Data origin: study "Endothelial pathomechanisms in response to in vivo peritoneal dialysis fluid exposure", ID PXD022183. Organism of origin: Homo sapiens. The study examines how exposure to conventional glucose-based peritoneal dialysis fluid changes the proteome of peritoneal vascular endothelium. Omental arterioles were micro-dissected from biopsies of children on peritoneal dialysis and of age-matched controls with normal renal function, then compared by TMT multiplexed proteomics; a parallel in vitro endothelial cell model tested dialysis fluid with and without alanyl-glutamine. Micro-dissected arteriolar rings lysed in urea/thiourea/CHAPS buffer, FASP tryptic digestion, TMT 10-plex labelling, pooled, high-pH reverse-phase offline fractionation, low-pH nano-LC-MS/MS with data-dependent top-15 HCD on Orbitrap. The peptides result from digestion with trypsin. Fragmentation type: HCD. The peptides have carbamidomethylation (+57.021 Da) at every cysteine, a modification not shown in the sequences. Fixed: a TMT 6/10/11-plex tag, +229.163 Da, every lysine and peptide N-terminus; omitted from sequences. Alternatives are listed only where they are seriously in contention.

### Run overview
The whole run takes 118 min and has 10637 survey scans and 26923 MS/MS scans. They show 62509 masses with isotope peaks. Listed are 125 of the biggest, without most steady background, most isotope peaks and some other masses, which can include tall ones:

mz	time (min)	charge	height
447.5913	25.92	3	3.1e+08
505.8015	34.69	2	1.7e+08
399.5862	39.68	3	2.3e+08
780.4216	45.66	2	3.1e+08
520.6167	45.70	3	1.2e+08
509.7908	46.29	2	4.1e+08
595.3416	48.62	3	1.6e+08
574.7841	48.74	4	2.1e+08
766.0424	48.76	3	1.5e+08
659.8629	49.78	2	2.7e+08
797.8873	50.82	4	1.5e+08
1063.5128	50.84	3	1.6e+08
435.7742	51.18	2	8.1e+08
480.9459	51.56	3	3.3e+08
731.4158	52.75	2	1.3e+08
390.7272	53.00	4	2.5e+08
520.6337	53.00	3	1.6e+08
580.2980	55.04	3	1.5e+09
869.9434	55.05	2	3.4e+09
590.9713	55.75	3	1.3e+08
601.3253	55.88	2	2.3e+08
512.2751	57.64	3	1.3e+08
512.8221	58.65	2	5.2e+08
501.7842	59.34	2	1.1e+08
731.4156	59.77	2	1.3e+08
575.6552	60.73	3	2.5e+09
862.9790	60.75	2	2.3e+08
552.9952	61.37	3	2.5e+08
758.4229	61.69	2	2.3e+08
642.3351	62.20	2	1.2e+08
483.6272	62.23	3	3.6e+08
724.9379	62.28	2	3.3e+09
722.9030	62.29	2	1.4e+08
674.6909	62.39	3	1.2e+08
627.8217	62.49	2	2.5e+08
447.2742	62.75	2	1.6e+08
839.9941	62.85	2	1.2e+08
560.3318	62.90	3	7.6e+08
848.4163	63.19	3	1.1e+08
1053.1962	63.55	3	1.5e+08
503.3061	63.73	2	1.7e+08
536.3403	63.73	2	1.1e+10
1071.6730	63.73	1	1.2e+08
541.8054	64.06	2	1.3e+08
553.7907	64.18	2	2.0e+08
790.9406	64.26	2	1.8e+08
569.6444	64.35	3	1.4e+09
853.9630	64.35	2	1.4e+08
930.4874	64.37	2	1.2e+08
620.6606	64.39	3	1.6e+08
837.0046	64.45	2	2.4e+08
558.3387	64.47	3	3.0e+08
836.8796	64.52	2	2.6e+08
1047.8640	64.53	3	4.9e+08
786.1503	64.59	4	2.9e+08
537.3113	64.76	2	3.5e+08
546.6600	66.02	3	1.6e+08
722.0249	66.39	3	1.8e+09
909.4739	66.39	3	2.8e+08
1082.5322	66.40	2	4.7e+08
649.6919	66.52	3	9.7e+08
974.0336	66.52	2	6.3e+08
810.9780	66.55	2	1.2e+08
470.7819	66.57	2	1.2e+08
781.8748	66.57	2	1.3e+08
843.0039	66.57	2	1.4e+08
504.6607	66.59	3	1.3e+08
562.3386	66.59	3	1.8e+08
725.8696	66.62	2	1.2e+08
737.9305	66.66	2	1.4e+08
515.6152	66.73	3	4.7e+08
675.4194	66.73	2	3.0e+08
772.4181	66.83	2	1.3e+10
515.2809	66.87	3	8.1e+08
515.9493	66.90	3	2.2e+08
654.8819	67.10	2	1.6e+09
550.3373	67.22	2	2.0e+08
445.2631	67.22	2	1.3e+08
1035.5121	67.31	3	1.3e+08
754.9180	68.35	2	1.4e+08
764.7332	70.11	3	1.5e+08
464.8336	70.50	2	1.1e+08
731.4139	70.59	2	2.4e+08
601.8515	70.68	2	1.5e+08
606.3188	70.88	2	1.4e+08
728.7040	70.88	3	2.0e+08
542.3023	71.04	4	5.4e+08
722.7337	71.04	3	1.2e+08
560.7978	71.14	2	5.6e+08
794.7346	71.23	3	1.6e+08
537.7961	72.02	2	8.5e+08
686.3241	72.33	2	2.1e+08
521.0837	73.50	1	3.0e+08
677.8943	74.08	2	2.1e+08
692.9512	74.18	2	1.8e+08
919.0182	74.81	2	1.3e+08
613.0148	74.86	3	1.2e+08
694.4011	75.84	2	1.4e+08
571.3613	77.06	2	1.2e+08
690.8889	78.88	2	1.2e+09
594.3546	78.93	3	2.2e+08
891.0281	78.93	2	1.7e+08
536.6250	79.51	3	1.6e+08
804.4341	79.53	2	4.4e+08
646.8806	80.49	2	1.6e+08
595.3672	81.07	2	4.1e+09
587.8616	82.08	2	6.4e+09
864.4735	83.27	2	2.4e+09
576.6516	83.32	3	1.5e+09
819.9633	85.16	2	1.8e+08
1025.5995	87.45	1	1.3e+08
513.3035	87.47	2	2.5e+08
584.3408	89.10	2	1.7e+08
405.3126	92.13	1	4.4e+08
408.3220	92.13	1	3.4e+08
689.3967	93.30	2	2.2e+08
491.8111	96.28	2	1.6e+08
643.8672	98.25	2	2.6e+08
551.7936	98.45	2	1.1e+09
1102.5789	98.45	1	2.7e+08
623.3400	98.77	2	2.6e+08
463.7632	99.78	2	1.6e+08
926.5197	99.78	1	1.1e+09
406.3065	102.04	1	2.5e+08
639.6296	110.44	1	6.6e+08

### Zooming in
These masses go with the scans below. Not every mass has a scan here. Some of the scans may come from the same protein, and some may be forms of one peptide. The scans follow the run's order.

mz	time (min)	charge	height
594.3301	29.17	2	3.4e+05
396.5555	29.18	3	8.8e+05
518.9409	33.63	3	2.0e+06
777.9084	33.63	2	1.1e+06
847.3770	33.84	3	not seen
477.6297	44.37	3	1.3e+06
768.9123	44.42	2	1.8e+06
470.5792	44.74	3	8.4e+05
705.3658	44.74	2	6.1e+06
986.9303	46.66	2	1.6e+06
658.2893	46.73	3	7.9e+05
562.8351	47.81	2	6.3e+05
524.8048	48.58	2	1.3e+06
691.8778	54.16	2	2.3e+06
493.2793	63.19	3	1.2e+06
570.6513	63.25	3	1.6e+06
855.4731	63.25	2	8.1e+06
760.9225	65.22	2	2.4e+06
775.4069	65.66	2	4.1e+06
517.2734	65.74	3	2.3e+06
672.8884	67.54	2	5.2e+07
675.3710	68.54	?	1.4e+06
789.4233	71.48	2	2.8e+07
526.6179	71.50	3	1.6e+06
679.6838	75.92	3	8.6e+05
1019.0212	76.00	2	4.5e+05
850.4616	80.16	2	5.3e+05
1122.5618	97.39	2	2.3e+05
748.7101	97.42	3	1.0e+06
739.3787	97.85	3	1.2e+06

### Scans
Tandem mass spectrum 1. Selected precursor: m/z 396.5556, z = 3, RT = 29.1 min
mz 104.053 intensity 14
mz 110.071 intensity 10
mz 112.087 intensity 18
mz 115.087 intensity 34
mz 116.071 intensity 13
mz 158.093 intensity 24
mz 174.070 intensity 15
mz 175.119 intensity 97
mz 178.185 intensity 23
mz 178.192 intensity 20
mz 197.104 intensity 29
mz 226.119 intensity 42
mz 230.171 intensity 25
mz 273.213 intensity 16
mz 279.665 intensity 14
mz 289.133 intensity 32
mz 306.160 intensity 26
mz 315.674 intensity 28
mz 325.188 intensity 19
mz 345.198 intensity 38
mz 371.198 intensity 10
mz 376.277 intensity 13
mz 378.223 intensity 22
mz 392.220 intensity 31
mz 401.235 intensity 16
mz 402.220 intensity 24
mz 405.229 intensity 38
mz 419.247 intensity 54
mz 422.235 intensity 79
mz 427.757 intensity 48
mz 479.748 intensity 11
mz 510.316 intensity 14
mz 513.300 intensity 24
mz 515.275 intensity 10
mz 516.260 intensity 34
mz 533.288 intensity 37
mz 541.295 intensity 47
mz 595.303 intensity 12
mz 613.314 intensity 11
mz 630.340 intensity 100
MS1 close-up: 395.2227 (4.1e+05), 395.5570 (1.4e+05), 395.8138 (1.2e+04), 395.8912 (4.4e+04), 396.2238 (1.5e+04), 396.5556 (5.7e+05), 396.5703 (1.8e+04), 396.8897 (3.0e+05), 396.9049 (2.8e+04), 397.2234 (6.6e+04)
Fragment matches:
y1+ +R: 175.119
y2+ +M: 306.160
y3+ +V: 405.229
y4+ +Q: 533.288
y5+ +P: 630.340
y5++: 315.674
y7++ +GR: 422.235
b1+ +D: 345.198
b2+ +G: 402.220
b3++ +R: 279.665
b5++ +PQ: 392.220
y1-NH3+: 158.093
y2-NH3+: 289.133
y4-H2O+: 515.275
y4-NH3+: 516.260
y5-NH3+: 613.314
b3-NH3+: 541.295
internal PQ: 226.119
internal PQV: 325.188
imm. M: 104.053
imm. R-NH3: 112.087
intact tag: 230.171
Peptide candidates: {"DGRPQVMR": "99%"}
From: Tenascin-X (TNXB, P22105)

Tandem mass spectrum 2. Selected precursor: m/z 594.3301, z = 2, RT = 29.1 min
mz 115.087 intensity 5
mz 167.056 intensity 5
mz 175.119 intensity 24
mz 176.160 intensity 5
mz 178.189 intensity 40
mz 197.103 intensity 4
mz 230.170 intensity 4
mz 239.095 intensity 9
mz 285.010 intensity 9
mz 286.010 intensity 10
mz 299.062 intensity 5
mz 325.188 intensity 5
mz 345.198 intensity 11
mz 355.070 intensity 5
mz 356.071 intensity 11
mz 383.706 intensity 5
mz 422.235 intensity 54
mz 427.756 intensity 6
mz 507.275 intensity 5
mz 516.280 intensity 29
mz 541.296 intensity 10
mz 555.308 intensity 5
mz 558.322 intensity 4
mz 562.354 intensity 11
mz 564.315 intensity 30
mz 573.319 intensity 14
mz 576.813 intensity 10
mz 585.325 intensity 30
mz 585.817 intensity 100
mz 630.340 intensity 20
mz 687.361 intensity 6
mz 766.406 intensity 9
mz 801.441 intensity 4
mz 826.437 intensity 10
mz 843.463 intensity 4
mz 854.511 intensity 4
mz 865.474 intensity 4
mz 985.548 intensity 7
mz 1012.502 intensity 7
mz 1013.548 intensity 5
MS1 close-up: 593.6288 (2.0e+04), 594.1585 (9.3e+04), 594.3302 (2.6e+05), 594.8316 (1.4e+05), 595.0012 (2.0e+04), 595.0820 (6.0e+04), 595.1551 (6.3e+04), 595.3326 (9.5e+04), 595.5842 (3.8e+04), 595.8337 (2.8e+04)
Fragment matches: none made
Peptide candidates: no confident match

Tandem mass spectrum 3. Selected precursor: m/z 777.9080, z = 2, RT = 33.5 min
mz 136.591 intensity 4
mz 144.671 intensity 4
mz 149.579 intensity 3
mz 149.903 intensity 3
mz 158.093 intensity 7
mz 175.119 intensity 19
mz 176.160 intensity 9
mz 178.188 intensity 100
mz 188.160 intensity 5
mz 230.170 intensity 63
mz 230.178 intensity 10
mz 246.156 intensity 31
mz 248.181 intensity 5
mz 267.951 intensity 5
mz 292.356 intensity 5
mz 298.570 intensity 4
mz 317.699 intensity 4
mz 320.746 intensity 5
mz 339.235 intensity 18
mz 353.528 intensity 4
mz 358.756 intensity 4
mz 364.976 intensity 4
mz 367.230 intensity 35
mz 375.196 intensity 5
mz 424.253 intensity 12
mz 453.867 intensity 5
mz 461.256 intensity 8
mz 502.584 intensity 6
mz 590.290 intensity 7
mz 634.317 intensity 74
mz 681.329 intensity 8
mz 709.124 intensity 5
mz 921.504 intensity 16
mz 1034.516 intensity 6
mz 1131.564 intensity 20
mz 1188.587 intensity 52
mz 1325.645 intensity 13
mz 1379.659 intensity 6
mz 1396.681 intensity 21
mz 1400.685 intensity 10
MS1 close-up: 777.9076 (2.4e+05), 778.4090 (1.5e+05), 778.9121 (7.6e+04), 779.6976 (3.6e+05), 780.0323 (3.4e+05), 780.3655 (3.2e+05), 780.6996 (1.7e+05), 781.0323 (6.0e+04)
Fragment matches:
y1+ +R: 175.119
y2+ +A: 246.156
y3+ +E: 375.196
y6+ +GTT: 634.317
y10+: 1034.516
y11+ +P: 1131.564
y12+ +G: 1188.587
b1+ +H: 367.230
b2+ +G: 424.253
b7+: 921.504
b7++: 461.256
y1-NH3+: 158.093
a1+: 339.235
intact tag: 230.170
Peptide candidates: {"HGPLTADGTTEAR": "99%"}
From: Tenascin-X (TNXB, P22105)

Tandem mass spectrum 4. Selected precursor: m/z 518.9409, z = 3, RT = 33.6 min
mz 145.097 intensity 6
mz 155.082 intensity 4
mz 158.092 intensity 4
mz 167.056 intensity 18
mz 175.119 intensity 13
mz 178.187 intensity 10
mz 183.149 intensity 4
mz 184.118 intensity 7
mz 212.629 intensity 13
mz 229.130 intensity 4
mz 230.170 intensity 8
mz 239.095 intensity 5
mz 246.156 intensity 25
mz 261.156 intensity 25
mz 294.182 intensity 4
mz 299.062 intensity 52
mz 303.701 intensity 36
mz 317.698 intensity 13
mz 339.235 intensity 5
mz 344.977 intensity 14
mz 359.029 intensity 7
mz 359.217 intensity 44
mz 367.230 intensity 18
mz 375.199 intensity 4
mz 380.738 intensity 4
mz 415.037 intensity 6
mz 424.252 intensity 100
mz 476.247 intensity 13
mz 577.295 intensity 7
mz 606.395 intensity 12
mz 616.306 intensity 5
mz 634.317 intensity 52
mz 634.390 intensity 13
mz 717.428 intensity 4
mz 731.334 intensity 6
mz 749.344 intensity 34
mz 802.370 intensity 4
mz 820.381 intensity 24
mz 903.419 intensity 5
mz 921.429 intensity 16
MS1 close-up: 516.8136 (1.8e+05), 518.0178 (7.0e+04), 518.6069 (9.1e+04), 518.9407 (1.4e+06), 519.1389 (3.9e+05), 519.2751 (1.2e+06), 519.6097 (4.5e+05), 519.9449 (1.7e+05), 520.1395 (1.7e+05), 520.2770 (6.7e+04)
Same neutral mass as scan 3, at another charge and at about the same time. Shared peaks include scan 3's b1+, b2+, y1+, y2+, y3+ and y6+.
Fragment matches:
y1+ +R: 175.119
y2+ +A: 246.156
y3+ +E: 375.199
y4+ +T: 476.247
y5+ +T: 577.295
y6+ +G: 634.317
y7+ +D: 749.344
y8+ +A: 820.381
y9+ +T: 921.429
b1+ +H: 367.230
b1++: 184.118
b2+ +G: 424.252
b2++: 212.629
b3++ +P: 261.156
b4+ +L: 634.390
b4++: 317.698
y1-NH3+: 158.092
y2-NH3+: 229.130
y6-H2O+: 616.306
y7-H2O+: 731.334
y8-H2O+: 802.370
y9-H2O+: 903.419
b5-H2O+: 717.428
b5-H2O++: 359.217
a1+: 339.235
a4+: 606.395
internal GP: 155.082
intact tag: 230.170
Peptide candidates: {"HGPLTADGTTEAR": "99%"}
From: Tenascin-X (TNXB, P22105)

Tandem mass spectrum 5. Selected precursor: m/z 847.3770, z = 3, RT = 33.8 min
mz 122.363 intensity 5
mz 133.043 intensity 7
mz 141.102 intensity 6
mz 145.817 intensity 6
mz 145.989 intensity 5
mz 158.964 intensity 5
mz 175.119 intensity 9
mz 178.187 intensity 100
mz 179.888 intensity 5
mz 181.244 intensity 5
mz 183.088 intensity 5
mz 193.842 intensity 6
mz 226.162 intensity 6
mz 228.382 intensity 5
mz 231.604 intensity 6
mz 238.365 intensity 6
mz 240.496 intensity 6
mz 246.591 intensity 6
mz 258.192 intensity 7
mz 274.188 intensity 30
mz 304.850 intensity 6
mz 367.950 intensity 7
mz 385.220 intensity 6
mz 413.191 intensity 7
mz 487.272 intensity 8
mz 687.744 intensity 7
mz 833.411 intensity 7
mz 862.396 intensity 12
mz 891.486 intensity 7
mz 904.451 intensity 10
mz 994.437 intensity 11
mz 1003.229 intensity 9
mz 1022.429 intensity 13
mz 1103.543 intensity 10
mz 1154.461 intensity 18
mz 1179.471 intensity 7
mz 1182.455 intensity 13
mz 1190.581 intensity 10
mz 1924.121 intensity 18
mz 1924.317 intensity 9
Fragment matches:
y1+ +R: 175.119
y2+ +V: 274.188
y8+: 833.411
y9+ +A: 904.451
y11+ +AQ: 1103.543
y12+ +S: 1190.581
b2+ +EQ: 487.272
b6+: 862.396
b7+ +C: 1022.429
b8+ +C: 1182.455
a8+: 1154.461
imm. C(cam): 133.043
Peptide candidates: {"EQCTGGCCPASAQAGTGQTDVR": "90%"}
From: Tenascin-X (TNXB, P22105)

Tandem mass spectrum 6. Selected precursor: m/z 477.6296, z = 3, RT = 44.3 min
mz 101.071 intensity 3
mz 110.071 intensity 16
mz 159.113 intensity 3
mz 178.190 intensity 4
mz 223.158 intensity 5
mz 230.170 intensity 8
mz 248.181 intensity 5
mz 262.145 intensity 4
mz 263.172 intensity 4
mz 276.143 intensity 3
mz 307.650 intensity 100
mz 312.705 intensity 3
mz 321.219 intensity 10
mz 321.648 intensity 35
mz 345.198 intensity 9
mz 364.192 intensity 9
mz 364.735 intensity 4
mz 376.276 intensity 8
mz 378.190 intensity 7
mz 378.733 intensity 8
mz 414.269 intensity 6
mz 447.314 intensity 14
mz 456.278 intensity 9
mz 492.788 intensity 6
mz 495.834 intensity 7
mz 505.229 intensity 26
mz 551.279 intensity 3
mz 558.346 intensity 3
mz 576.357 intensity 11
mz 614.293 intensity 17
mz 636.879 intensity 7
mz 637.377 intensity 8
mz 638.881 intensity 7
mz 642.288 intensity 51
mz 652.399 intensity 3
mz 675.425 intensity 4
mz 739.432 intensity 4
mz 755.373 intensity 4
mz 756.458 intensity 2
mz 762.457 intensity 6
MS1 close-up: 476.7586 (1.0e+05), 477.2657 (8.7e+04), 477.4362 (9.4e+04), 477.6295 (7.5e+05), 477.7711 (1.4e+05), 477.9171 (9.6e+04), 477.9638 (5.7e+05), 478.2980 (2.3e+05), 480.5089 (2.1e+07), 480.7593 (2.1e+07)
Fragment matches:
y1+ +K: 376.276
y2+ +A: 447.314
y3+ +E: 576.357
y4+ +V: 675.425
y5+ +S: 762.457
b5+: 756.458
b5++: 378.733
b7++ +VE: 492.788
y3-H2O+: 558.346
b2-NH3+: 456.278
b4-NH3+: 652.399
b5-NH3+: 739.432
intact tag: 230.170
Peptide candidates: {"RSPVSVEAK": "99%"}
From: Tenascin-X (TNXB, P22105)

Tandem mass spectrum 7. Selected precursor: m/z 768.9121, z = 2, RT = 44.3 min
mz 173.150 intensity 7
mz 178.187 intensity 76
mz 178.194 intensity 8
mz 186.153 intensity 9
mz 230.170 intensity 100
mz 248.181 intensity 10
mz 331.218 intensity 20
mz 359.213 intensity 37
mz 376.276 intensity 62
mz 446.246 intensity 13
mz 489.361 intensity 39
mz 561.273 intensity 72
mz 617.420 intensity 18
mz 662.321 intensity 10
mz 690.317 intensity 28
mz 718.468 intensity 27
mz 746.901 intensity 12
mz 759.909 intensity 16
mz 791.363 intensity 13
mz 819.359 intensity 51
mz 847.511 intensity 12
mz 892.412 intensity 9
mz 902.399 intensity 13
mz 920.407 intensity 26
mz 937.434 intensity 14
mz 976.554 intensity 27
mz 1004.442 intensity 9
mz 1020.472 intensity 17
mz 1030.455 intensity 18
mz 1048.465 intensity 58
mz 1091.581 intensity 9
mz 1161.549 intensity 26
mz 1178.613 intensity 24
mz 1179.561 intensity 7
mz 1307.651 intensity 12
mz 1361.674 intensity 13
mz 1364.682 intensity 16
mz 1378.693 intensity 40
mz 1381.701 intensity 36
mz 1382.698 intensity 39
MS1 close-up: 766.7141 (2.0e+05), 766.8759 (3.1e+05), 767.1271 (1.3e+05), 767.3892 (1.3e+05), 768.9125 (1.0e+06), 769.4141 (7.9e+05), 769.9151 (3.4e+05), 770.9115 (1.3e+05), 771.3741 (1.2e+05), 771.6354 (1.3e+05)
Fragment matches:
y1+ +K: 376.276
y2+ +I: 489.361
y3+ +Q: 617.420
y4+ +T: 718.468
y5+ +E: 847.511
y6+ +E: 976.554
y7+ +D: 1091.581
y8+ +S: 1178.613
b1+ +E: 359.213
b2+ +S: 446.246
b3+ +D: 561.273
b4+ +E: 690.317
b5+ +E: 819.359
b6+ +T: 920.407
b7+ +Q: 1048.465
b8+ +I: 1161.549
b6-H2O+: 902.399
b7-H2O+: 1030.455
a1+: 331.218
a4+: 662.321
a5+: 791.363
a6+: 892.412
a7+: 1020.472
precursor-H2O++: 759.909
intact tag: 230.170
Peptide candidates: {"ESDEETQIK": "99%"}
From: Apolipoprotein B-100 (APOB, P04114)

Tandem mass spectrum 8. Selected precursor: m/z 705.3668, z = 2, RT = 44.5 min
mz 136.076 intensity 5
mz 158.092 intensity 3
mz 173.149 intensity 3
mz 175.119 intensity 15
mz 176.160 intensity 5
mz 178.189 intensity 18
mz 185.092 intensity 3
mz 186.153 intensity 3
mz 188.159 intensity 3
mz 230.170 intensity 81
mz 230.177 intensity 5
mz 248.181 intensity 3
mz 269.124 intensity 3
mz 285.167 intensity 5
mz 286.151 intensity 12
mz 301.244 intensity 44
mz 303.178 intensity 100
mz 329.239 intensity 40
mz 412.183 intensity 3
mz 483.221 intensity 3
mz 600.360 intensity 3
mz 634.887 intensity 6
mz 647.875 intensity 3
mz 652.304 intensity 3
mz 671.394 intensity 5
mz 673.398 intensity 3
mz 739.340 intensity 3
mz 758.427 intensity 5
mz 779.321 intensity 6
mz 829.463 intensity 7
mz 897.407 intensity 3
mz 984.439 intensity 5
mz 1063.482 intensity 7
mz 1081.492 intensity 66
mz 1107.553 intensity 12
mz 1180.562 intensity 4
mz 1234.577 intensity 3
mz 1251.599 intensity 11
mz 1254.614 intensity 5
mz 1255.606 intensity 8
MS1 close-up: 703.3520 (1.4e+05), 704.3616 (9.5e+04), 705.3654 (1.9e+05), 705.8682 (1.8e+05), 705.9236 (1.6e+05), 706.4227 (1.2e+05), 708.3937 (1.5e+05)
Fragment matches:
y1+ +R: 175.119
y2+ +Q: 303.178
y5+ +AYD: 652.304
y6+ +S: 739.340
y8+ +SA: 897.407
y9+ +S: 984.439
y10+ +P: 1081.492
b1+ +V: 329.239
b4+ +PSS: 600.360
b5+ +A: 671.394
b6+ +S: 758.427
b7+ +A: 829.463
b9+ +YD: 1107.553
y1-NH3+: 158.092
y2-H2O+: 285.167
y2-NH3+: 286.151
y10-H2O+: 1063.482
a1+: 301.244
internal PS: 185.092
imm. Y: 136.076
intact tag: 230.170
Peptide candidates: {"VPSSASAYDQR": "99%"}
From: Tenascin-X (TNXB, P22105)

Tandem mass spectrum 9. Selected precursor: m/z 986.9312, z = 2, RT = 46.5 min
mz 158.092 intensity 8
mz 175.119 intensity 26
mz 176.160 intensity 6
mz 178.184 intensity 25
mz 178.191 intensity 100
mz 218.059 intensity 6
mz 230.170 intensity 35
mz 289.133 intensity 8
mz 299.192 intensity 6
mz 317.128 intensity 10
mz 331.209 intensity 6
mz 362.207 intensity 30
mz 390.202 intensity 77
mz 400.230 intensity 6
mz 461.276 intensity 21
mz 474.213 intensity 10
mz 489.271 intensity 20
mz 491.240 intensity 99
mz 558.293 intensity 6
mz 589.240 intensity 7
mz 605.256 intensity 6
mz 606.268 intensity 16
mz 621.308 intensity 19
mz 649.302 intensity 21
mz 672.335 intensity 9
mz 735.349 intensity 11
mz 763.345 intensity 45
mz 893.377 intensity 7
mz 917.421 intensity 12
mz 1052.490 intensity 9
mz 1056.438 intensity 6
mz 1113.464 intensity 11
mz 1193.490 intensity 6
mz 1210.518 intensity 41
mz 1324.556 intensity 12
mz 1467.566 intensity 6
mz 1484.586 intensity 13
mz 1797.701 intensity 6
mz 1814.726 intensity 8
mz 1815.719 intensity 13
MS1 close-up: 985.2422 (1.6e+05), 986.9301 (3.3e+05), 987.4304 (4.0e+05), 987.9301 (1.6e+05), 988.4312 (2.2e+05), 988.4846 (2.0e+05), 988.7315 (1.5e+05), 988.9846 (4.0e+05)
Fragment matches:
y1+ +R: 175.119
y3+ +GV: 331.209
y4+ +C: 491.240
y5+ +D: 606.268
y8+ +TGE: 893.377
y9+ +Y: 1056.438
y10+ +G: 1113.464
y11+ +P: 1210.518
y12+ +N: 1324.556
y13+ +C: 1484.586
b1+ +C: 390.202
b2+ +V: 489.271
b3+ +C: 649.302
b4+ +N: 763.345
b6+ +PG: 917.421
y1-NH3+: 158.092
y4-NH3+: 474.213
y5-NH3+: 589.240
y11-NH3+: 1193.490
y13-NH3+: 1467.566
a1+: 362.207
a2+: 461.276
a3+: 621.308
a4+: 735.349
internal CG: 218.059
internal CGV: 317.128
internal PGYTGE: 605.256
intact tag: 230.170
Peptide candidates: {"CVCNPGYTGEDCGVR": "99%"}
From: Tenascin-X (TNXB, P22105)

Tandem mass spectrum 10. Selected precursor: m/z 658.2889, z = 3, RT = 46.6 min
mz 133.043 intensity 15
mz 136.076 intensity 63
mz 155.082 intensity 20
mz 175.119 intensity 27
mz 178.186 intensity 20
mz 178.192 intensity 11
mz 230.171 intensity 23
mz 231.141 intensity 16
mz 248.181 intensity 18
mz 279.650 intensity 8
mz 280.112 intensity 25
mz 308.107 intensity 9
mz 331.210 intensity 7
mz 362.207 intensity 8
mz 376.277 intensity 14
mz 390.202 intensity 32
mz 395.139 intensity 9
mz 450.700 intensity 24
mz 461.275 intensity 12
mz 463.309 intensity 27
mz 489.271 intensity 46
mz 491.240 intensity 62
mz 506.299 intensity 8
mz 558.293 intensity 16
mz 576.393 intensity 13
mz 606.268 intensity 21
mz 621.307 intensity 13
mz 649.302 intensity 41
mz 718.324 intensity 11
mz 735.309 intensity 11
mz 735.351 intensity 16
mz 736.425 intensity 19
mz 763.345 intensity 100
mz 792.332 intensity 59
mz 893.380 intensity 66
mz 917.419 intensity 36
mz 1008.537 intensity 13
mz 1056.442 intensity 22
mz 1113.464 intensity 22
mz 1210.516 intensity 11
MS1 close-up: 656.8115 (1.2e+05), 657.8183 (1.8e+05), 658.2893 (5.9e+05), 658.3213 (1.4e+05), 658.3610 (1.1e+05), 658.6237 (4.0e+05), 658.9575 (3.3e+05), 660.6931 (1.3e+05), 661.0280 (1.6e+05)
The same neutral mass as scan 9, in a different charge state and at about the same time. Recurring here: scan 9's y1+, y3+, y4+, y5+, y8+, y9+, y10+ and y11+.
Fragment matches:
y1+ +R: 175.119
y3+ +GV: 331.210
y4+ +C: 491.240
y5+ +D: 606.268
y6+ +E: 735.309
y7+ +G: 792.332
y8+ +T: 893.380
y9+ +Y: 1056.442
y10+ +G: 1113.464
y11+ +P: 1210.516
b1+ +C: 390.202
b2+ +V: 489.271
b3+ +C: 649.302
b4+ +N: 763.345
b6+ +PG: 917.419
a1+: 362.207
a2+: 461.275
a3+: 621.307
a4+: 735.351
internal PG: 155.082
imm. C(cam): 133.043
imm. Y: 136.076
intact tag: 230.171
Peptide candidates: {"CVCNPGYTGEDCGVR": "99%"}
From: Tenascin-X (TNXB, P22105)

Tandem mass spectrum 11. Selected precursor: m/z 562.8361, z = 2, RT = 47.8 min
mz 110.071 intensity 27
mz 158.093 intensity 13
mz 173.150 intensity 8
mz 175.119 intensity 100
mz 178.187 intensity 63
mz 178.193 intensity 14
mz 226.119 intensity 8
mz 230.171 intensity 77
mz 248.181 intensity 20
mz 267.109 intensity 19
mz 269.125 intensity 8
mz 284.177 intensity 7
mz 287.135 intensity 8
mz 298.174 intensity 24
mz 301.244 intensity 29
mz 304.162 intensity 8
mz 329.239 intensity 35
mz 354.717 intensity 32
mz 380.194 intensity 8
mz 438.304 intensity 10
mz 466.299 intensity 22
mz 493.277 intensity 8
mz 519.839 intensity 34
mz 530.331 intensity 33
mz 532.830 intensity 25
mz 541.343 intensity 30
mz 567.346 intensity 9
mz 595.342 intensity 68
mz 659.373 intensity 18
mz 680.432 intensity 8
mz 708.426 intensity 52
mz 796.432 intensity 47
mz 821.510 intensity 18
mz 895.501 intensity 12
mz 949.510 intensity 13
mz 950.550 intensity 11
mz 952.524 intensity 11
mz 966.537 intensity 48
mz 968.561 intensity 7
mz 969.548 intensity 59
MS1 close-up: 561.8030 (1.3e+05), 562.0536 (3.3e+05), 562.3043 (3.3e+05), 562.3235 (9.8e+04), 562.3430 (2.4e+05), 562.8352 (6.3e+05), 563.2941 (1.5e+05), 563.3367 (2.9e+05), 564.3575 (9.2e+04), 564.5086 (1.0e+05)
Fragment matches:
y1+ +R: 175.119
y2+ +E: 304.162
y4+ +LI: 530.331
y5+ +E: 659.373
y6+ +H: 796.432
b1+ +V: 329.239
b2+ +H: 466.299
b3+ +E: 595.342
b4+ +L: 708.426
b4++: 354.717
b5+ +I: 821.510
b6+ +E: 950.550
y1-NH3+: 158.093
y2-NH3+: 287.135
a1+: 301.244
a2+: 438.304
a3+: 567.346
a4+: 680.432
internal HE: 267.109
internal HEL: 380.194
internal HELI: 493.277
imm. H: 110.071
intact tag: 230.171
Peptide candidates: {"VHELIER": "99%"}
From: Apolipoprotein B-100 (APOB, P04114)

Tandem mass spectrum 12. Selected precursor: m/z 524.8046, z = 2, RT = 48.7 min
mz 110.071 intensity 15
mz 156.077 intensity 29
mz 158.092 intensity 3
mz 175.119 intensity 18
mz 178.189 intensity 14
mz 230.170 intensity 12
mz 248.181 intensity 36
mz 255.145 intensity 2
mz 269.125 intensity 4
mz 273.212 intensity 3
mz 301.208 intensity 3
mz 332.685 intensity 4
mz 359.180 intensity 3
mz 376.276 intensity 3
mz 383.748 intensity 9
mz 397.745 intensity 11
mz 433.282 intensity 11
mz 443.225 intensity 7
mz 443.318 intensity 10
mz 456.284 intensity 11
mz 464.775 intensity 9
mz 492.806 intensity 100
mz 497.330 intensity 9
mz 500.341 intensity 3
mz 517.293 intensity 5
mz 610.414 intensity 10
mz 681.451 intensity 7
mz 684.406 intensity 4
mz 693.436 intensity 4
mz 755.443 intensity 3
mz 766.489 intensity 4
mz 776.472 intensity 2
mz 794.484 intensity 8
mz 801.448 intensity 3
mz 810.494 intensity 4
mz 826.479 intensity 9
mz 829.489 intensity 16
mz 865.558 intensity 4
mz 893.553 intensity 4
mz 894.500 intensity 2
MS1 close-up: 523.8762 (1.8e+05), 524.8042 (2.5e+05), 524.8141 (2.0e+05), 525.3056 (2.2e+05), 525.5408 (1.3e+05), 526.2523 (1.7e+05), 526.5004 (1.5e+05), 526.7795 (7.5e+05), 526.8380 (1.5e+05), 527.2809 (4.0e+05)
Fragment matches:
y1+ +R: 175.119
b1+ +A: 301.208
y1-NH3+: 158.092
y6-CH4SO+: 684.406
b3-CH4SO+: 497.330
b4-CH4SO+: 610.414
b5-CH4SO+: 681.451
b6-CH4SO+: 810.494
a1+: 273.212
precursor-CH4SO++: 492.806
intact tag: 230.170
Peptide candidates: {"AM[+15.9949]IIAER": "90%"}
From: Small ribosomal subunit protein mS34 (MRPS34, P82930)

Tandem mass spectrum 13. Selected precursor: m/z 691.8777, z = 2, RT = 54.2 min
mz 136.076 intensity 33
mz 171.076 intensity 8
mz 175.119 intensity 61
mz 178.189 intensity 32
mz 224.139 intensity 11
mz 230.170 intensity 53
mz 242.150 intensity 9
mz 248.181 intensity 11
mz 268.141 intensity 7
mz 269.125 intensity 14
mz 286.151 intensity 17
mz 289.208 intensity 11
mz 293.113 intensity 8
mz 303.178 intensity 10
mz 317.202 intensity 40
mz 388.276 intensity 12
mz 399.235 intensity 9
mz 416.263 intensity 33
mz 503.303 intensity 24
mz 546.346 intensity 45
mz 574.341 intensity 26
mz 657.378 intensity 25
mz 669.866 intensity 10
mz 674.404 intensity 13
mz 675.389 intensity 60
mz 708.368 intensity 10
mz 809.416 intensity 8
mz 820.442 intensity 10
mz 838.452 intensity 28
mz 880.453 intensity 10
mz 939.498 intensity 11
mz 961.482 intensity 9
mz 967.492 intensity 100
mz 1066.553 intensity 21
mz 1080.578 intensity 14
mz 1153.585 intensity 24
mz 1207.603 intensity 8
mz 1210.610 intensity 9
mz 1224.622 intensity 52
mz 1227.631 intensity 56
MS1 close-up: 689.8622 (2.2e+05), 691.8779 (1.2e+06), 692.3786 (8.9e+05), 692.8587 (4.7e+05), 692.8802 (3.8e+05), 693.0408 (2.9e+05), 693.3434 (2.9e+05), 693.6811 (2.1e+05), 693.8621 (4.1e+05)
Fragment matches:
y1+ +R: 175.119
y2+ +Q: 303.178
y5+ +YEL: 708.368
y6+ +T: 809.416
y7+ +A: 880.453
y9+ +VS: 1066.553
b1+ +S: 317.202
b3+ +VS: 503.303
b4+ +A: 574.341
b5+ +T: 675.389
b6+ +Y: 838.452
b7+ +E: 967.492
b8+ +L: 1080.578
y2-NH3+: 286.151
y3-NH3+: 399.235
b5-H2O+: 657.378
b6-H2O+: 820.442
a1+: 289.208
a2+: 388.276
a4+: 546.346
a7+: 939.498
internal LQ: 242.150
internal YE: 293.113
imm. Y: 136.076
intact tag: 230.170
Peptide candidates: {"SVSATYELQR": "99%"}
From: Apolipoprotein B-100 (APOB, P04114)

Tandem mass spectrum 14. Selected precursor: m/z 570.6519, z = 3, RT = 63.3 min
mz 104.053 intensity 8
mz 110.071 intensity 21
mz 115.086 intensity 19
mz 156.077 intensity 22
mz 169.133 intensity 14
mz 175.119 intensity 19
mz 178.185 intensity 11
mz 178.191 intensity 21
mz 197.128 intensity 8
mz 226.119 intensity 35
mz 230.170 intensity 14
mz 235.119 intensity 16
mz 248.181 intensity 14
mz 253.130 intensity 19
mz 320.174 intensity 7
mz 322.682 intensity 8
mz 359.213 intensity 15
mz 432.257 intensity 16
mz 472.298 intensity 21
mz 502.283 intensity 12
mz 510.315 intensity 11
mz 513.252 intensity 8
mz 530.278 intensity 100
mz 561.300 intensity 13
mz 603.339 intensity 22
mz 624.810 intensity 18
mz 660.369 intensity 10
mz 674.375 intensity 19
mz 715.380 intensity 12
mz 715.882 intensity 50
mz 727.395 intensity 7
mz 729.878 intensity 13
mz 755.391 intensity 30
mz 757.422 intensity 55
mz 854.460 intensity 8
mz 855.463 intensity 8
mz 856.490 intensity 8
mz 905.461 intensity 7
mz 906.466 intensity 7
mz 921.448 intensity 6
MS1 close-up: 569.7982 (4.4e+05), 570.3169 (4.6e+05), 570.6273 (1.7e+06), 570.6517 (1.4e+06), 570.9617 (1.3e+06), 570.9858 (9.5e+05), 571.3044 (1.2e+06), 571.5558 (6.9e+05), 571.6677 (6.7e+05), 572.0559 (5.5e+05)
Fragment matches:
y1+ +R: 175.119
y4+ +GSL: 432.257
y5+ +E: 561.300
y6+ +V: 660.369
y7+ +P: 757.422
y8+ +V: 856.490
b3+ +DGQ: 530.278
b5+ +PQ: 755.391
b6+ +V: 854.460
y13-H2O++: 674.375
b3-NH3+: 513.252
a3+: 502.283
a5+: 727.395
internal VP-CO: 169.133
internal VP: 197.128
internal QP: 226.119
intact tag: 230.170
b6+ 13C: 855.463
Peptide candidates: {"DGQPQVVPVEGSLR": "99%"}
From: Tenascin-X (TNXB, P22105)

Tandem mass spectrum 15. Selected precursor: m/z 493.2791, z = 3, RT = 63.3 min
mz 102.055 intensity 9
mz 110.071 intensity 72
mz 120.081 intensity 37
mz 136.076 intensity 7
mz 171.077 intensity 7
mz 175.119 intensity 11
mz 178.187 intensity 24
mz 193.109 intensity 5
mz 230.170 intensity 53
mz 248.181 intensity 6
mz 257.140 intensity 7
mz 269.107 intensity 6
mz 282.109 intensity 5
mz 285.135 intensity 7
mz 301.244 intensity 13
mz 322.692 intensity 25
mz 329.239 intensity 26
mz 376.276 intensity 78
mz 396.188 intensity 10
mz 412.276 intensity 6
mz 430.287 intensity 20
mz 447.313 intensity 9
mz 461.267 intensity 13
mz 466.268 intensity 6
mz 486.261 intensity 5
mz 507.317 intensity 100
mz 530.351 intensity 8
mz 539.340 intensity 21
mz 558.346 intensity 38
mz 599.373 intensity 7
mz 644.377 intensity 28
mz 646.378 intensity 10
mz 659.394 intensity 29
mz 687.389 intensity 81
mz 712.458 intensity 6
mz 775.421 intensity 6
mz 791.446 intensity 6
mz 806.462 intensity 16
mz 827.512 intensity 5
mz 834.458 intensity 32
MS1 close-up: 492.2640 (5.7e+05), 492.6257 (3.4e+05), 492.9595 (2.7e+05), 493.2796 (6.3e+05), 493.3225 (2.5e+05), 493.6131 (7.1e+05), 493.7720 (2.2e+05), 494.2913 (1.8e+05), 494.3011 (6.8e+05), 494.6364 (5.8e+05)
Fragment matches:
y1+ +K: 376.276
y2+ +M: 507.317
y3+ +H: 644.377
y3++: 322.692
y4+ +F: 791.446
b1+ +V: 329.239
b2+ +T: 430.287
b3+ +Q: 558.346
b4+ +E: 687.389
b5+ +F: 834.458
b6++ +H: 486.261
b2-H2O+: 412.276
a1+: 301.244
a3+: 530.351
a4+: 659.394
a5+: 806.462
internal FH-CO: 257.140
internal HM: 269.107
internal FH: 285.135
imm. E: 102.055
imm. H: 110.071
imm. F: 120.081
intact tag: 230.170
Peptide candidates: {"VTQEFHMK": "99%"}
From: Apolipoprotein B-100 (APOB, P04114)

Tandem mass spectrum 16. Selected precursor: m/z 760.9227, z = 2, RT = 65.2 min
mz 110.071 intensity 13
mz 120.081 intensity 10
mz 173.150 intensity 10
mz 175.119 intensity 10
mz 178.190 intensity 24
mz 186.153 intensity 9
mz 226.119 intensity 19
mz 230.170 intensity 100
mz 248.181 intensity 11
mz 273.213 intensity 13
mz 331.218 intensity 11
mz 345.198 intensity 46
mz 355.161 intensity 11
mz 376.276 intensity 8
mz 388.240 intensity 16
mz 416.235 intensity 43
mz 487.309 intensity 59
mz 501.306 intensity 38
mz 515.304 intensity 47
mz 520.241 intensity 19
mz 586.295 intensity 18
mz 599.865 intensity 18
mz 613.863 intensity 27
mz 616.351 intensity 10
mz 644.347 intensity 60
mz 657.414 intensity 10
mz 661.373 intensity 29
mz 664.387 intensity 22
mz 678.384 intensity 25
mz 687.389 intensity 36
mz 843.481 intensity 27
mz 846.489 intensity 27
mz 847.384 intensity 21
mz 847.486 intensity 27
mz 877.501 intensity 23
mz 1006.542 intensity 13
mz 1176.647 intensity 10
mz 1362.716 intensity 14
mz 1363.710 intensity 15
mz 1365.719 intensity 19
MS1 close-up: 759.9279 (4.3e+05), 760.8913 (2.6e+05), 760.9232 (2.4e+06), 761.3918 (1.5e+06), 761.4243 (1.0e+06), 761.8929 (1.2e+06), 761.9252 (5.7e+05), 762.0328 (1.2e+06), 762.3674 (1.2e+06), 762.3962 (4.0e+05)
Fragment matches:
y4+: 520.241
y5+ +K: 877.501
y6+ +E: 1006.542
y8+ +AV: 1176.647
b1+ +D: 345.198
b2+ +A: 416.235
b3+ +V: 515.304
b4+ +E: 644.347
b5++ +K: 501.306
b7++ +PQ: 613.863
b8++ +E: 678.384
a2+: 388.240
a3+: 487.309
a4+: 616.351
internal PQ: 226.119
internal PQE: 355.161
internal AVEK: 657.414
imm. F: 120.081
intact tag: 230.170
Peptide candidates: {"DAVEKPQEF": "99%"}
From: Apolipoprotein B-100 (APOB, P04114)

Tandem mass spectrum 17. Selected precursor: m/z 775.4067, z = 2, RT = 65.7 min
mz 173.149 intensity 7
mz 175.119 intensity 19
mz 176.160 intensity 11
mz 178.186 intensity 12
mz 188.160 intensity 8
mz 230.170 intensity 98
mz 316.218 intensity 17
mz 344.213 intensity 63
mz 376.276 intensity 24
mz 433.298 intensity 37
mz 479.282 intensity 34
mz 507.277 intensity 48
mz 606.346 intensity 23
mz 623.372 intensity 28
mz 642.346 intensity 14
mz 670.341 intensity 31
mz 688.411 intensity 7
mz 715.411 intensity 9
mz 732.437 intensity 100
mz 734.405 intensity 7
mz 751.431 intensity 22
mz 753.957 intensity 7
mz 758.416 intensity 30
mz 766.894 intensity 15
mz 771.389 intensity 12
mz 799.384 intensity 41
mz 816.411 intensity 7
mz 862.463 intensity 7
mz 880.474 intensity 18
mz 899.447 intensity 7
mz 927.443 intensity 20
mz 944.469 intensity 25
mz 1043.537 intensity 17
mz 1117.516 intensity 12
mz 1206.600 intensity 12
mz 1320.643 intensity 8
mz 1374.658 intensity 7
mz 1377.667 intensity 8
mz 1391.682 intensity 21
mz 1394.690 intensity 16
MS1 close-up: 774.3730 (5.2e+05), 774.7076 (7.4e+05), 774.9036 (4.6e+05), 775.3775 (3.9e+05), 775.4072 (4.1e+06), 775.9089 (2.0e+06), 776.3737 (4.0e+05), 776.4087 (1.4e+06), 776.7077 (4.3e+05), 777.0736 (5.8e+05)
Fragment matches:
y1+ +K: 376.276
y2+ +G: 433.298
y3+ +W[+3.9949]: 623.372
y4+ +Q: 751.431
y5+ +E: 880.474
y6+ +Y: 1043.537
y7+ +Y: 1206.600
b1+ +N: 344.213
b2+ +Y: 507.277
b3+ +Y: 670.341
b4+ +E: 799.384
b5+ +Q: 927.443
b6+ +W[+3.9949]: 1117.516
y3-NH3+: 606.346
y4-NH3+: 734.405
y5-H2O+: 862.463
a1+: 316.218
a2+: 479.282
a3+: 642.346
a4+: 771.389
a5+: 899.447
precursor-NH3++: 766.894
intact tag: 230.170
Peptide candidates: {"NYYEQW[+3.9949]GK": "90%"}
From: Heterogeneous nuclear ribonucleoproteins A2/B1 (HNRNPA2B1, P22626)

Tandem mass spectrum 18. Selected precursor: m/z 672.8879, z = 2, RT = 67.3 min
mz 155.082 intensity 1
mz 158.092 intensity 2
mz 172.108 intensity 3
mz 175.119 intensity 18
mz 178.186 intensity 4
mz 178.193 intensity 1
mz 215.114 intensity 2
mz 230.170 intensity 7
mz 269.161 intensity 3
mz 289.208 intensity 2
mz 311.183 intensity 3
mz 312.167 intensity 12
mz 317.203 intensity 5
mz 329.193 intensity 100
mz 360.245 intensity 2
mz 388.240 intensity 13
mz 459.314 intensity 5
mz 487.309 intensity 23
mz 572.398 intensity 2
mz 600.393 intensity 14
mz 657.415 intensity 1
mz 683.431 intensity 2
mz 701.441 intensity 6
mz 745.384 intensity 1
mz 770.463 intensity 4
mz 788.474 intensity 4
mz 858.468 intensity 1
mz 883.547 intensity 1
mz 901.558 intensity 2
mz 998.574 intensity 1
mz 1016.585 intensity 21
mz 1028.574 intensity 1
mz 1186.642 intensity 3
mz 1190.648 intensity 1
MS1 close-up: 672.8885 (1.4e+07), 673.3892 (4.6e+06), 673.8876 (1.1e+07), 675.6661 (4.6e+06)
Fragment matches:
y1+ +R: 175.119
y3+ +PG: 329.193
y7+: 745.384
y8+ +I: 858.468
y10+ +AV: 1028.574
b1+ +S: 317.203
b2+ +A: 388.240
b3+ +V: 487.309
b4+ +I: 600.393
b5+ +T: 701.441
b6+ +S: 788.474
b7+ +L: 901.558
b8+ +D: 1016.585
y1-NH3+: 158.092
y2-NH3+: 215.114
y3-H2O+: 311.183
y3-NH3+: 312.167
b5-H2O+: 683.431
b6-H2O+: 770.463
b7-H2O+: 883.547
b8-H2O+: 998.574
a1+: 289.208
a2+: 360.245
a3+: 459.314
a4+: 572.398
internal PG: 155.082
intact tag: 230.170
Peptide candidates: {"SAVITSLDPGR": "99%"}
From: Tenascin-X (TNXB, P22105)

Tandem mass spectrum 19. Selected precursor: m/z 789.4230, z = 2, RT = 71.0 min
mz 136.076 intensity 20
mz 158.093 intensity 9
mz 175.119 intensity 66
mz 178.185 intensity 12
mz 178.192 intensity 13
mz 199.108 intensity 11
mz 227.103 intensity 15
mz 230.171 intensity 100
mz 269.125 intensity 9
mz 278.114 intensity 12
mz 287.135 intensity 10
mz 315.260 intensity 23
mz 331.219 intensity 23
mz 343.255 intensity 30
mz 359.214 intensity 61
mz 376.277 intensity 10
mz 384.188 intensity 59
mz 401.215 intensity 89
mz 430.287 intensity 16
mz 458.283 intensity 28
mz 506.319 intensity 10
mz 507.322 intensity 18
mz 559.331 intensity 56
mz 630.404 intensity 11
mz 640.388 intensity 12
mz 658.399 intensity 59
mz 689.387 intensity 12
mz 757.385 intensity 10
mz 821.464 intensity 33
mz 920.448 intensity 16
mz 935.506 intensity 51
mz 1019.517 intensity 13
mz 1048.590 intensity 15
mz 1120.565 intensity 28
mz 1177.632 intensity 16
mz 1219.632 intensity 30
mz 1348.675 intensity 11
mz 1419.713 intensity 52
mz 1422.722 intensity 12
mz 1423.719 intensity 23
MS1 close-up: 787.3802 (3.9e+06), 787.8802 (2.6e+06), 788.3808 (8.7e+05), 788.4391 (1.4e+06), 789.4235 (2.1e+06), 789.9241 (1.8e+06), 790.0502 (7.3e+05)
Fragment matches:
y1+ +R: 175.119
y3+ +PE: 401.215
y6+ +NLE: 757.385
y7+ +Y: 920.448
y8+ +V: 1019.517
y9+ +T: 1120.565
y10+ +V: 1219.632
b1+ +E: 359.214
b2+ +V: 458.283
b3+ +T: 559.331
b4+ +V: 658.399
b5+ +Y: 821.464
b6+ +N: 935.506
b7+ +L: 1048.590
b8+ +E: 1177.632
y1-NH3+: 158.093
y2-NH3+: 287.135
y3-NH3+: 384.188
b4-H2O+: 640.388
a1+: 331.219
a2+: 430.287
a4+: 630.404
internal EP-CO: 199.108
internal EP: 227.103
internal YN: 278.114
imm. Y: 136.076
intact tag: 230.171
Peptide candidates: {"EVTVYNLEPER": "99%"}
From: Tenascin-X (TNXB, P22105)

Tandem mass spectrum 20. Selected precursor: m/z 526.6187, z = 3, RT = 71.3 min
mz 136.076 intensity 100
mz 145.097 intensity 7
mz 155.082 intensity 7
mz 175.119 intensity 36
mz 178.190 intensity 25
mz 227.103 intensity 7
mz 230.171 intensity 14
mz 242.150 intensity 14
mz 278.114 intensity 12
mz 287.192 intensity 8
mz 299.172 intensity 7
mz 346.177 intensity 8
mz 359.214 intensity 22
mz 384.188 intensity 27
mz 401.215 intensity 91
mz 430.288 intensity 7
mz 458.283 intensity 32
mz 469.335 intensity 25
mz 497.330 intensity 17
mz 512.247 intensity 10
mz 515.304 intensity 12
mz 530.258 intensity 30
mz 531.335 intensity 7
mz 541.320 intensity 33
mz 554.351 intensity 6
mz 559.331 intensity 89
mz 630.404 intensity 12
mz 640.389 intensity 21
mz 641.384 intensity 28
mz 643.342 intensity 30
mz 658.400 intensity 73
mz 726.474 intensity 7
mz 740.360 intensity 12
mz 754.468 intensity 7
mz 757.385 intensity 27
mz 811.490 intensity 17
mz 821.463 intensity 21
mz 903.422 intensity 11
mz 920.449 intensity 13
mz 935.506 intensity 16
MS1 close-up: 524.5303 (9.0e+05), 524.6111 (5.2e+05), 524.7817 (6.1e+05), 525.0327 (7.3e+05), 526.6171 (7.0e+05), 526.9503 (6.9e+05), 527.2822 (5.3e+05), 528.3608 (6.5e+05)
The same neutral mass as scan 19, at another charge and at about the same time. Shared peaks include scan 19's b3+, b4+, b5+, b6+, y1+, y3+, y6+ and y7+.
Fragment matches:
y1+ +R: 175.119
y3+ +PE: 401.215
y4+ +E: 530.258
y5+ +L: 643.342
y6+ +N: 757.385
y7+ +Y: 920.449
b1+ +E: 359.214
b2+ +V: 458.283
b3+ +T: 559.331
b4+ +V: 658.400
b5+ +Y: 821.463
b6+ +N: 935.506
y3-NH3+: 384.188
y4-H2O+: 512.247
y6-NH3+: 740.360
y7-NH3+: 903.422
b3-H2O+: 541.320
b4-H2O+: 640.389
a2+: 430.288
a3+: 531.335
a4+: 630.404
internal EP: 227.103
internal YN: 278.114
imm. Y: 136.076
intact tag: 230.171
Peptide candidates: {"EVTVYNLEPER": "99%"}
From: Tenascin-X (TNXB, P22105)

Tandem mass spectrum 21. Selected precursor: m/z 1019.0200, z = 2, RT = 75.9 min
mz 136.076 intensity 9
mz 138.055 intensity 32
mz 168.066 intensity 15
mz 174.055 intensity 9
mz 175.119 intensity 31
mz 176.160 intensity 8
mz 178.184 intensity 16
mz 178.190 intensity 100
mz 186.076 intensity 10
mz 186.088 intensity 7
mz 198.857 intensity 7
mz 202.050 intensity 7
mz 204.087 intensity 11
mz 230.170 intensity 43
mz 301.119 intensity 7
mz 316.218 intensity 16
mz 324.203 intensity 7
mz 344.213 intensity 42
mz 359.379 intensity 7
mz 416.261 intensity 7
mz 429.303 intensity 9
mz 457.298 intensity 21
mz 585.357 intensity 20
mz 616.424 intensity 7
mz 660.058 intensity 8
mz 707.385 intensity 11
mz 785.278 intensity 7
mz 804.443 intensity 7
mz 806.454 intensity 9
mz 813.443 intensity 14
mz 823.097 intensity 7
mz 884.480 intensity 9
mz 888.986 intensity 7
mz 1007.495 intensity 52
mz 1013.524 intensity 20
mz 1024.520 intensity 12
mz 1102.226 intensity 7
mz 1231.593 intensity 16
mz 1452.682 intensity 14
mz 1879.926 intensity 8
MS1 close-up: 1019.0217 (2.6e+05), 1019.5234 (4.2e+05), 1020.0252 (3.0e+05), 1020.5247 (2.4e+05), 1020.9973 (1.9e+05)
Fragment matches:
y1+ +R: 175.119
y4+ +GAI: 416.261
y6+ +YQ: 707.385
y7+ +V: 806.454
y8+ +W[+31.9898]: 1024.520
y12+: 1452.682
b1+ +N: 344.213
b2+ +L: 457.298
b3+ +Q: 585.357
b5+ +NN: 813.443
b6+ +A: 884.480
b7+ +E: 1013.524
b8+ +W[+31.9898]: 1231.593
y8-NH3+: 1007.495
a1+: 316.218
a2+: 429.303
internal NA: 186.088
imm. Y: 136.076
intact tag: 230.170
Peptide candidates: {"NLQNNAEW[+31.9898]VYQGAIR": "90%"}
From: Apolipoprotein B-100 (APOB, P04114)

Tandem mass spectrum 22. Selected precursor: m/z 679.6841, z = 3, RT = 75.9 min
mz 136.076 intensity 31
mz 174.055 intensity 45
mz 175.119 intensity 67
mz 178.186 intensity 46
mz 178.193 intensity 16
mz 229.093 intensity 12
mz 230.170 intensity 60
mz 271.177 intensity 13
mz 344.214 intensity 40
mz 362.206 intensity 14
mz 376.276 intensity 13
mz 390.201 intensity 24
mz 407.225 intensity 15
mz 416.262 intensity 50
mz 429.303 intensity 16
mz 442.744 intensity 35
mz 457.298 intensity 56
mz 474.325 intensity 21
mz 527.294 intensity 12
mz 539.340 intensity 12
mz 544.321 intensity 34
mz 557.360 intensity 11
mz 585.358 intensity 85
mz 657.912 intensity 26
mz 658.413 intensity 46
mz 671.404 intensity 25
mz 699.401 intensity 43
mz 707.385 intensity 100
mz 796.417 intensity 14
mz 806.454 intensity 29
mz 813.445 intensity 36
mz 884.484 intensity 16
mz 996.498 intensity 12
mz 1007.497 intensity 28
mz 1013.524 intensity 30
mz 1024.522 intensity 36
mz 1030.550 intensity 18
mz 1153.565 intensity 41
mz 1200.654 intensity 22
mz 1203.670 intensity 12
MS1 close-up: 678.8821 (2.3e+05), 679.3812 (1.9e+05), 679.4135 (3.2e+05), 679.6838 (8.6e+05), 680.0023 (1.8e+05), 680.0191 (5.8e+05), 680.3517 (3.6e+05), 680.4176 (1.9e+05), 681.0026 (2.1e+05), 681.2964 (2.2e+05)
The same neutral mass as scan 21, in a different charge state and at about the same time. Shared peaks include scan 21's b5+, b6+, b7+, y1+, y4+, y6+, y7+ and y8+.
Fragment matches:
y1+ +R: 175.119
y4+ +GAI: 416.262
y5+ +Q: 544.321
y6+ +Y: 707.385
y7+ +V: 806.454
y8+ +W[+31.9898]: 1024.522
y9+ +E: 1153.565
b1+ +N: 344.214
b2+ +L: 457.298
b3+ +Q: 585.358
b4+ +N: 699.401
b5+ +N: 813.445
b6+ +A: 884.484
b7+ +E: 1013.524
y2-NH3+: 271.177
y5-NH3+: 527.294
y8-NH3+: 1007.497
b5-NH3+: 796.417
b7-NH3+: 996.498
a2+: 429.303
a3+: 557.360
a4+: 671.404
internal NN: 229.093
imm. Y: 136.076
intact tag: 230.170
Peptide candidates: {"NLQNNAEW[+31.9898]VYQGAIR": "90%"}
From: Apolipoprotein B-100 (APOB, P04114)

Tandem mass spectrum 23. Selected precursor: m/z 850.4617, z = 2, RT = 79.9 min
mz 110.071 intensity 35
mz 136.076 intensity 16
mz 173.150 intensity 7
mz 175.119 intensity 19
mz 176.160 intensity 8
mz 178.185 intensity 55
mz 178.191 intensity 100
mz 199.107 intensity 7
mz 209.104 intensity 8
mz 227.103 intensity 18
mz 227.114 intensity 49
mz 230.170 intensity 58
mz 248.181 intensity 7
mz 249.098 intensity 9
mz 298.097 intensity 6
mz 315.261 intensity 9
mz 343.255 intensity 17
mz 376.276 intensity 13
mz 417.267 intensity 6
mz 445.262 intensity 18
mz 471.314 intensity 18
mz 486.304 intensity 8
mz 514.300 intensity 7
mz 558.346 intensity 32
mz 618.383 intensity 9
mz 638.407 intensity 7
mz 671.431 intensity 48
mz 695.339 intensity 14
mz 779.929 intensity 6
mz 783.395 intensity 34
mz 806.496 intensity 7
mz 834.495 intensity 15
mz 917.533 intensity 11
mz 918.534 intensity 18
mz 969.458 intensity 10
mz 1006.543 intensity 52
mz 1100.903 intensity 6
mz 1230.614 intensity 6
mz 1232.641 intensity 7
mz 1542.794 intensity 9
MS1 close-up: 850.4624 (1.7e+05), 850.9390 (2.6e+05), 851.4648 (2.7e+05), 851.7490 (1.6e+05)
Fragment matches:
y1+ +R: 175.119
y4+ +PTL: 486.304
y6+ +HC: 783.395
y8+ +AD: 969.458
b1+ +L: 343.255
b2+ +Q: 471.314
b3+ +F: 618.383
b6+ +IAD: 917.533
a1+: 315.261
imm. H: 110.071
intact tag: 230.170
Peptide candidates: {"LQFIADHCPTLR": "99%"}
From: COP9 signalosome complex subunit 1 (GPS1, Q13098)

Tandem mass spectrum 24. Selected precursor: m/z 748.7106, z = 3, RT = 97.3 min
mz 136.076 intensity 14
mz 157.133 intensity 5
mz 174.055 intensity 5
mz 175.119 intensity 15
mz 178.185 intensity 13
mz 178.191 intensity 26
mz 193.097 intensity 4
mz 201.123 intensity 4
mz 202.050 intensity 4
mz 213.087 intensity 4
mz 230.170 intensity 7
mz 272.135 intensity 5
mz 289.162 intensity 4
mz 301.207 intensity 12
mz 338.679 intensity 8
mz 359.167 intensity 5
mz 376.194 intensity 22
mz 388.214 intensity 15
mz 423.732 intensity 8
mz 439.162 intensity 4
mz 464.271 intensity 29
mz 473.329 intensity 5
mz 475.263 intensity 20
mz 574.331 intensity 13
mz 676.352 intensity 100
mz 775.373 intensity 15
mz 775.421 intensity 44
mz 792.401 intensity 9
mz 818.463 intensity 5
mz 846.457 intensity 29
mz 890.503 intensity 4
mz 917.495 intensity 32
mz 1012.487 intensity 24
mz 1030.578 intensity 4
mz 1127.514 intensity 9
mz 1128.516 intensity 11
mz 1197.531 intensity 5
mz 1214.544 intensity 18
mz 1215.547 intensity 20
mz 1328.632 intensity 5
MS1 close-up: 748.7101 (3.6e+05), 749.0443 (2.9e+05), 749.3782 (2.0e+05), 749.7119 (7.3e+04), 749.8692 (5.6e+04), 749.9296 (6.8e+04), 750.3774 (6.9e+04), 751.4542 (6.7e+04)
Fragment matches:
y1+ +R: 175.119
y2+ +N: 289.162
y3+ +S: 376.194
y4+ +V: 475.263
y5+ +V: 574.331
y6+ +W[+31.9898]: 792.401
y8+ +GY: 1012.487
y9+ +D: 1127.514
y10+ +S: 1214.544
b1+ +A: 301.207
b2+ +Y: 464.271
b4+ +PD: 676.352
b5+ +V: 775.421
b6+ +A: 846.457
b7+ +A: 917.495
b8+ +L: 1030.578
y2-NH3+: 272.135
y3-NH3+: 359.167
y6-NH3+: 775.373
a6+: 818.463
internal LS: 201.123
internal PD: 213.087
internal GYW[+31.9898]: 439.162
imm. Y: 136.076
intact tag: 230.170
y9+ 13C: 1128.516
y10+ 13C: 1215.547
Peptide candidates: {"AYPDVAALSDGYW[+31.9898]VVSNR": "90%"}
From: Tripeptidyl-peptidase 1 (TPP1, O14773)

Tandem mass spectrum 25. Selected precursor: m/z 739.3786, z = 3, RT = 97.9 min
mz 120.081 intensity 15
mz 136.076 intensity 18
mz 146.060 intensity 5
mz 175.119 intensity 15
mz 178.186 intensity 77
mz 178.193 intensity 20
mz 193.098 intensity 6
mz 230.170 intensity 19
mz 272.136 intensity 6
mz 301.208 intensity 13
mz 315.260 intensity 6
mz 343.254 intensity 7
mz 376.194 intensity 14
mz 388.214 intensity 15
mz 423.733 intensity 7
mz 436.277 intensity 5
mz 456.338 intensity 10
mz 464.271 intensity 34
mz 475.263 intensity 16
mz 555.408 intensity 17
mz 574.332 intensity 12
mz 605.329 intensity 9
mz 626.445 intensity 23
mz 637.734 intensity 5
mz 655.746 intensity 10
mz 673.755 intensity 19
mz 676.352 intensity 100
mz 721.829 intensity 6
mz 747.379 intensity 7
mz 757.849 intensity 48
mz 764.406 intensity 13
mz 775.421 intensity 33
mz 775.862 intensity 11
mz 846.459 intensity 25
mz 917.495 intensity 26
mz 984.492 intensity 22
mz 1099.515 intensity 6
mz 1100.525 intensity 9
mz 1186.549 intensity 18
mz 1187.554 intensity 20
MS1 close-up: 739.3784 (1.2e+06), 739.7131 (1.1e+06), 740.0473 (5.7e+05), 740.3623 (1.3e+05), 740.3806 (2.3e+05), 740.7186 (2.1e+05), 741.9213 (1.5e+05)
Relative to scan 24, the neutral mass is about 28.00 Da lighter. Recurring here: that scan's b4+, b5+, b6+, b7+, y1+, y3+, y4+ and y5+. Shifted by that mass: scan 24's y6+ to 764.406, y8+ to 984.492, y9+ to 1099.515, y10+ to 1186.549.
Fragment matches:
y1+ +R: 175.119
y3+ +SN: 376.194
y4+ +V: 475.263
y5+ +V: 574.332
y6+ +W[+3.9949]: 764.406
y8+ +GY: 984.492
y9+ +D: 1099.515
y10+ +S: 1186.549
b1+ +A: 301.208
b2+ +Y: 464.271
b4+ +PD: 676.352
b5+ +V: 775.421
b6+ +A: 846.459
b7+ +A: 917.495
y2-NH3+: 272.136
y6-NH3+: 747.379
a2+: 436.277
imm. Y: 136.076
intact tag: 230.170
y10+ 13C: 1187.554
Peptide candidates: {"AYPDVAALSDGYW[+3.9949]VVSNR": "90%"}
From: Tripeptidyl-peptidase 1 (TPP1, O14773)

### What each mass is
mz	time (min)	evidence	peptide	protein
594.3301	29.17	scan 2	not assigned	-
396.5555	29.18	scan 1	DGRPQVMR	TNXB
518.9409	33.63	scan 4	HGPLTADGTTEAR	TNXB
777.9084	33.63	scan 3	HGPLTADGTTEAR	TNXB
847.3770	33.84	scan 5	EQCTGGCCPASAQAGTGQTDVR	TNXB
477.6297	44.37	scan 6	RSPVSVEAK	TNXB
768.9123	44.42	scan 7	ESDEETQIK	APOB
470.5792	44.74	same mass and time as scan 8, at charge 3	VPSSASAYDQR	TNXB
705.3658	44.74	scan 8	VPSSASAYDQR	TNXB
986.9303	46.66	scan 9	CVCNPGYTGEDCGVR	TNXB
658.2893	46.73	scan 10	CVCNPGYTGEDCGVR	TNXB
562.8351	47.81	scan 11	VHELIER	APOB
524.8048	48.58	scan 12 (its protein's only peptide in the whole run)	AM[+15.9949]IIAER	MRPS34 (rests on one peptide)
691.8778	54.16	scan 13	SVSATYELQR	APOB
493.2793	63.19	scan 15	VTQEFHMK	APOB
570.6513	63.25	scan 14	DGQPQVVPVEGSLR	TNXB
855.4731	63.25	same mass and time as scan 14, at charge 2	DGQPQVVPVEGSLR	TNXB
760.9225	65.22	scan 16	DAVEKPQEF	APOB
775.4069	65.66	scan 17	NYYEQW[+3.9949]GK	HNRNPA2B1
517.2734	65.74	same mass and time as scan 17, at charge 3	NYYEQW[+3.9949]GK	HNRNPA2B1
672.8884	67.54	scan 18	SAVITSLDPGR	TNXB
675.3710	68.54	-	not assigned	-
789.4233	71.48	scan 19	EVTVYNLEPER	TNXB
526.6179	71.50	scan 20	EVTVYNLEPER	TNXB
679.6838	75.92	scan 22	NLQNNAEW[+31.9898]VYQGAIR	APOB
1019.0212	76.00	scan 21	NLQNNAEW[+31.9898]VYQGAIR	APOB
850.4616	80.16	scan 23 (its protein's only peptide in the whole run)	LQFIADHCPTLR	GPS1 (rests on one peptide)
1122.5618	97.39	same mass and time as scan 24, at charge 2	AYPDVAALSDGYW[+31.9898]VVSNR	TPP1
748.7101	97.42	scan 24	AYPDVAALSDGYW[+31.9898]VVSNR	TPP1
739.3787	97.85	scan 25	AYPDVAALSDGYW[+3.9949]VVSNR	TPP1

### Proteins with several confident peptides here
- Scans 1, 3, 4, 5, 6, 8, 9, 10, 14, 18, 19 and 20: 9 peptides of Tenascin-X (TNXB, P22105). These scans cover residues 119-140, 295-309, 798-808, 1114-1124, 1526-1536, 1654-1662, 1750-1762, 1814-1827 and 2774-2781 of its 4244 residues.
- Scans 7, 11, 13, 15, 16, 21 and 22: 6 peptides of Apolipoprotein B-100 (APOB, P04114). These scans cover residues 1015-1024, 2044-2052, 2341-2347, 4047-4055, 4107-4121 and 4178-4185 of its 4563 residues.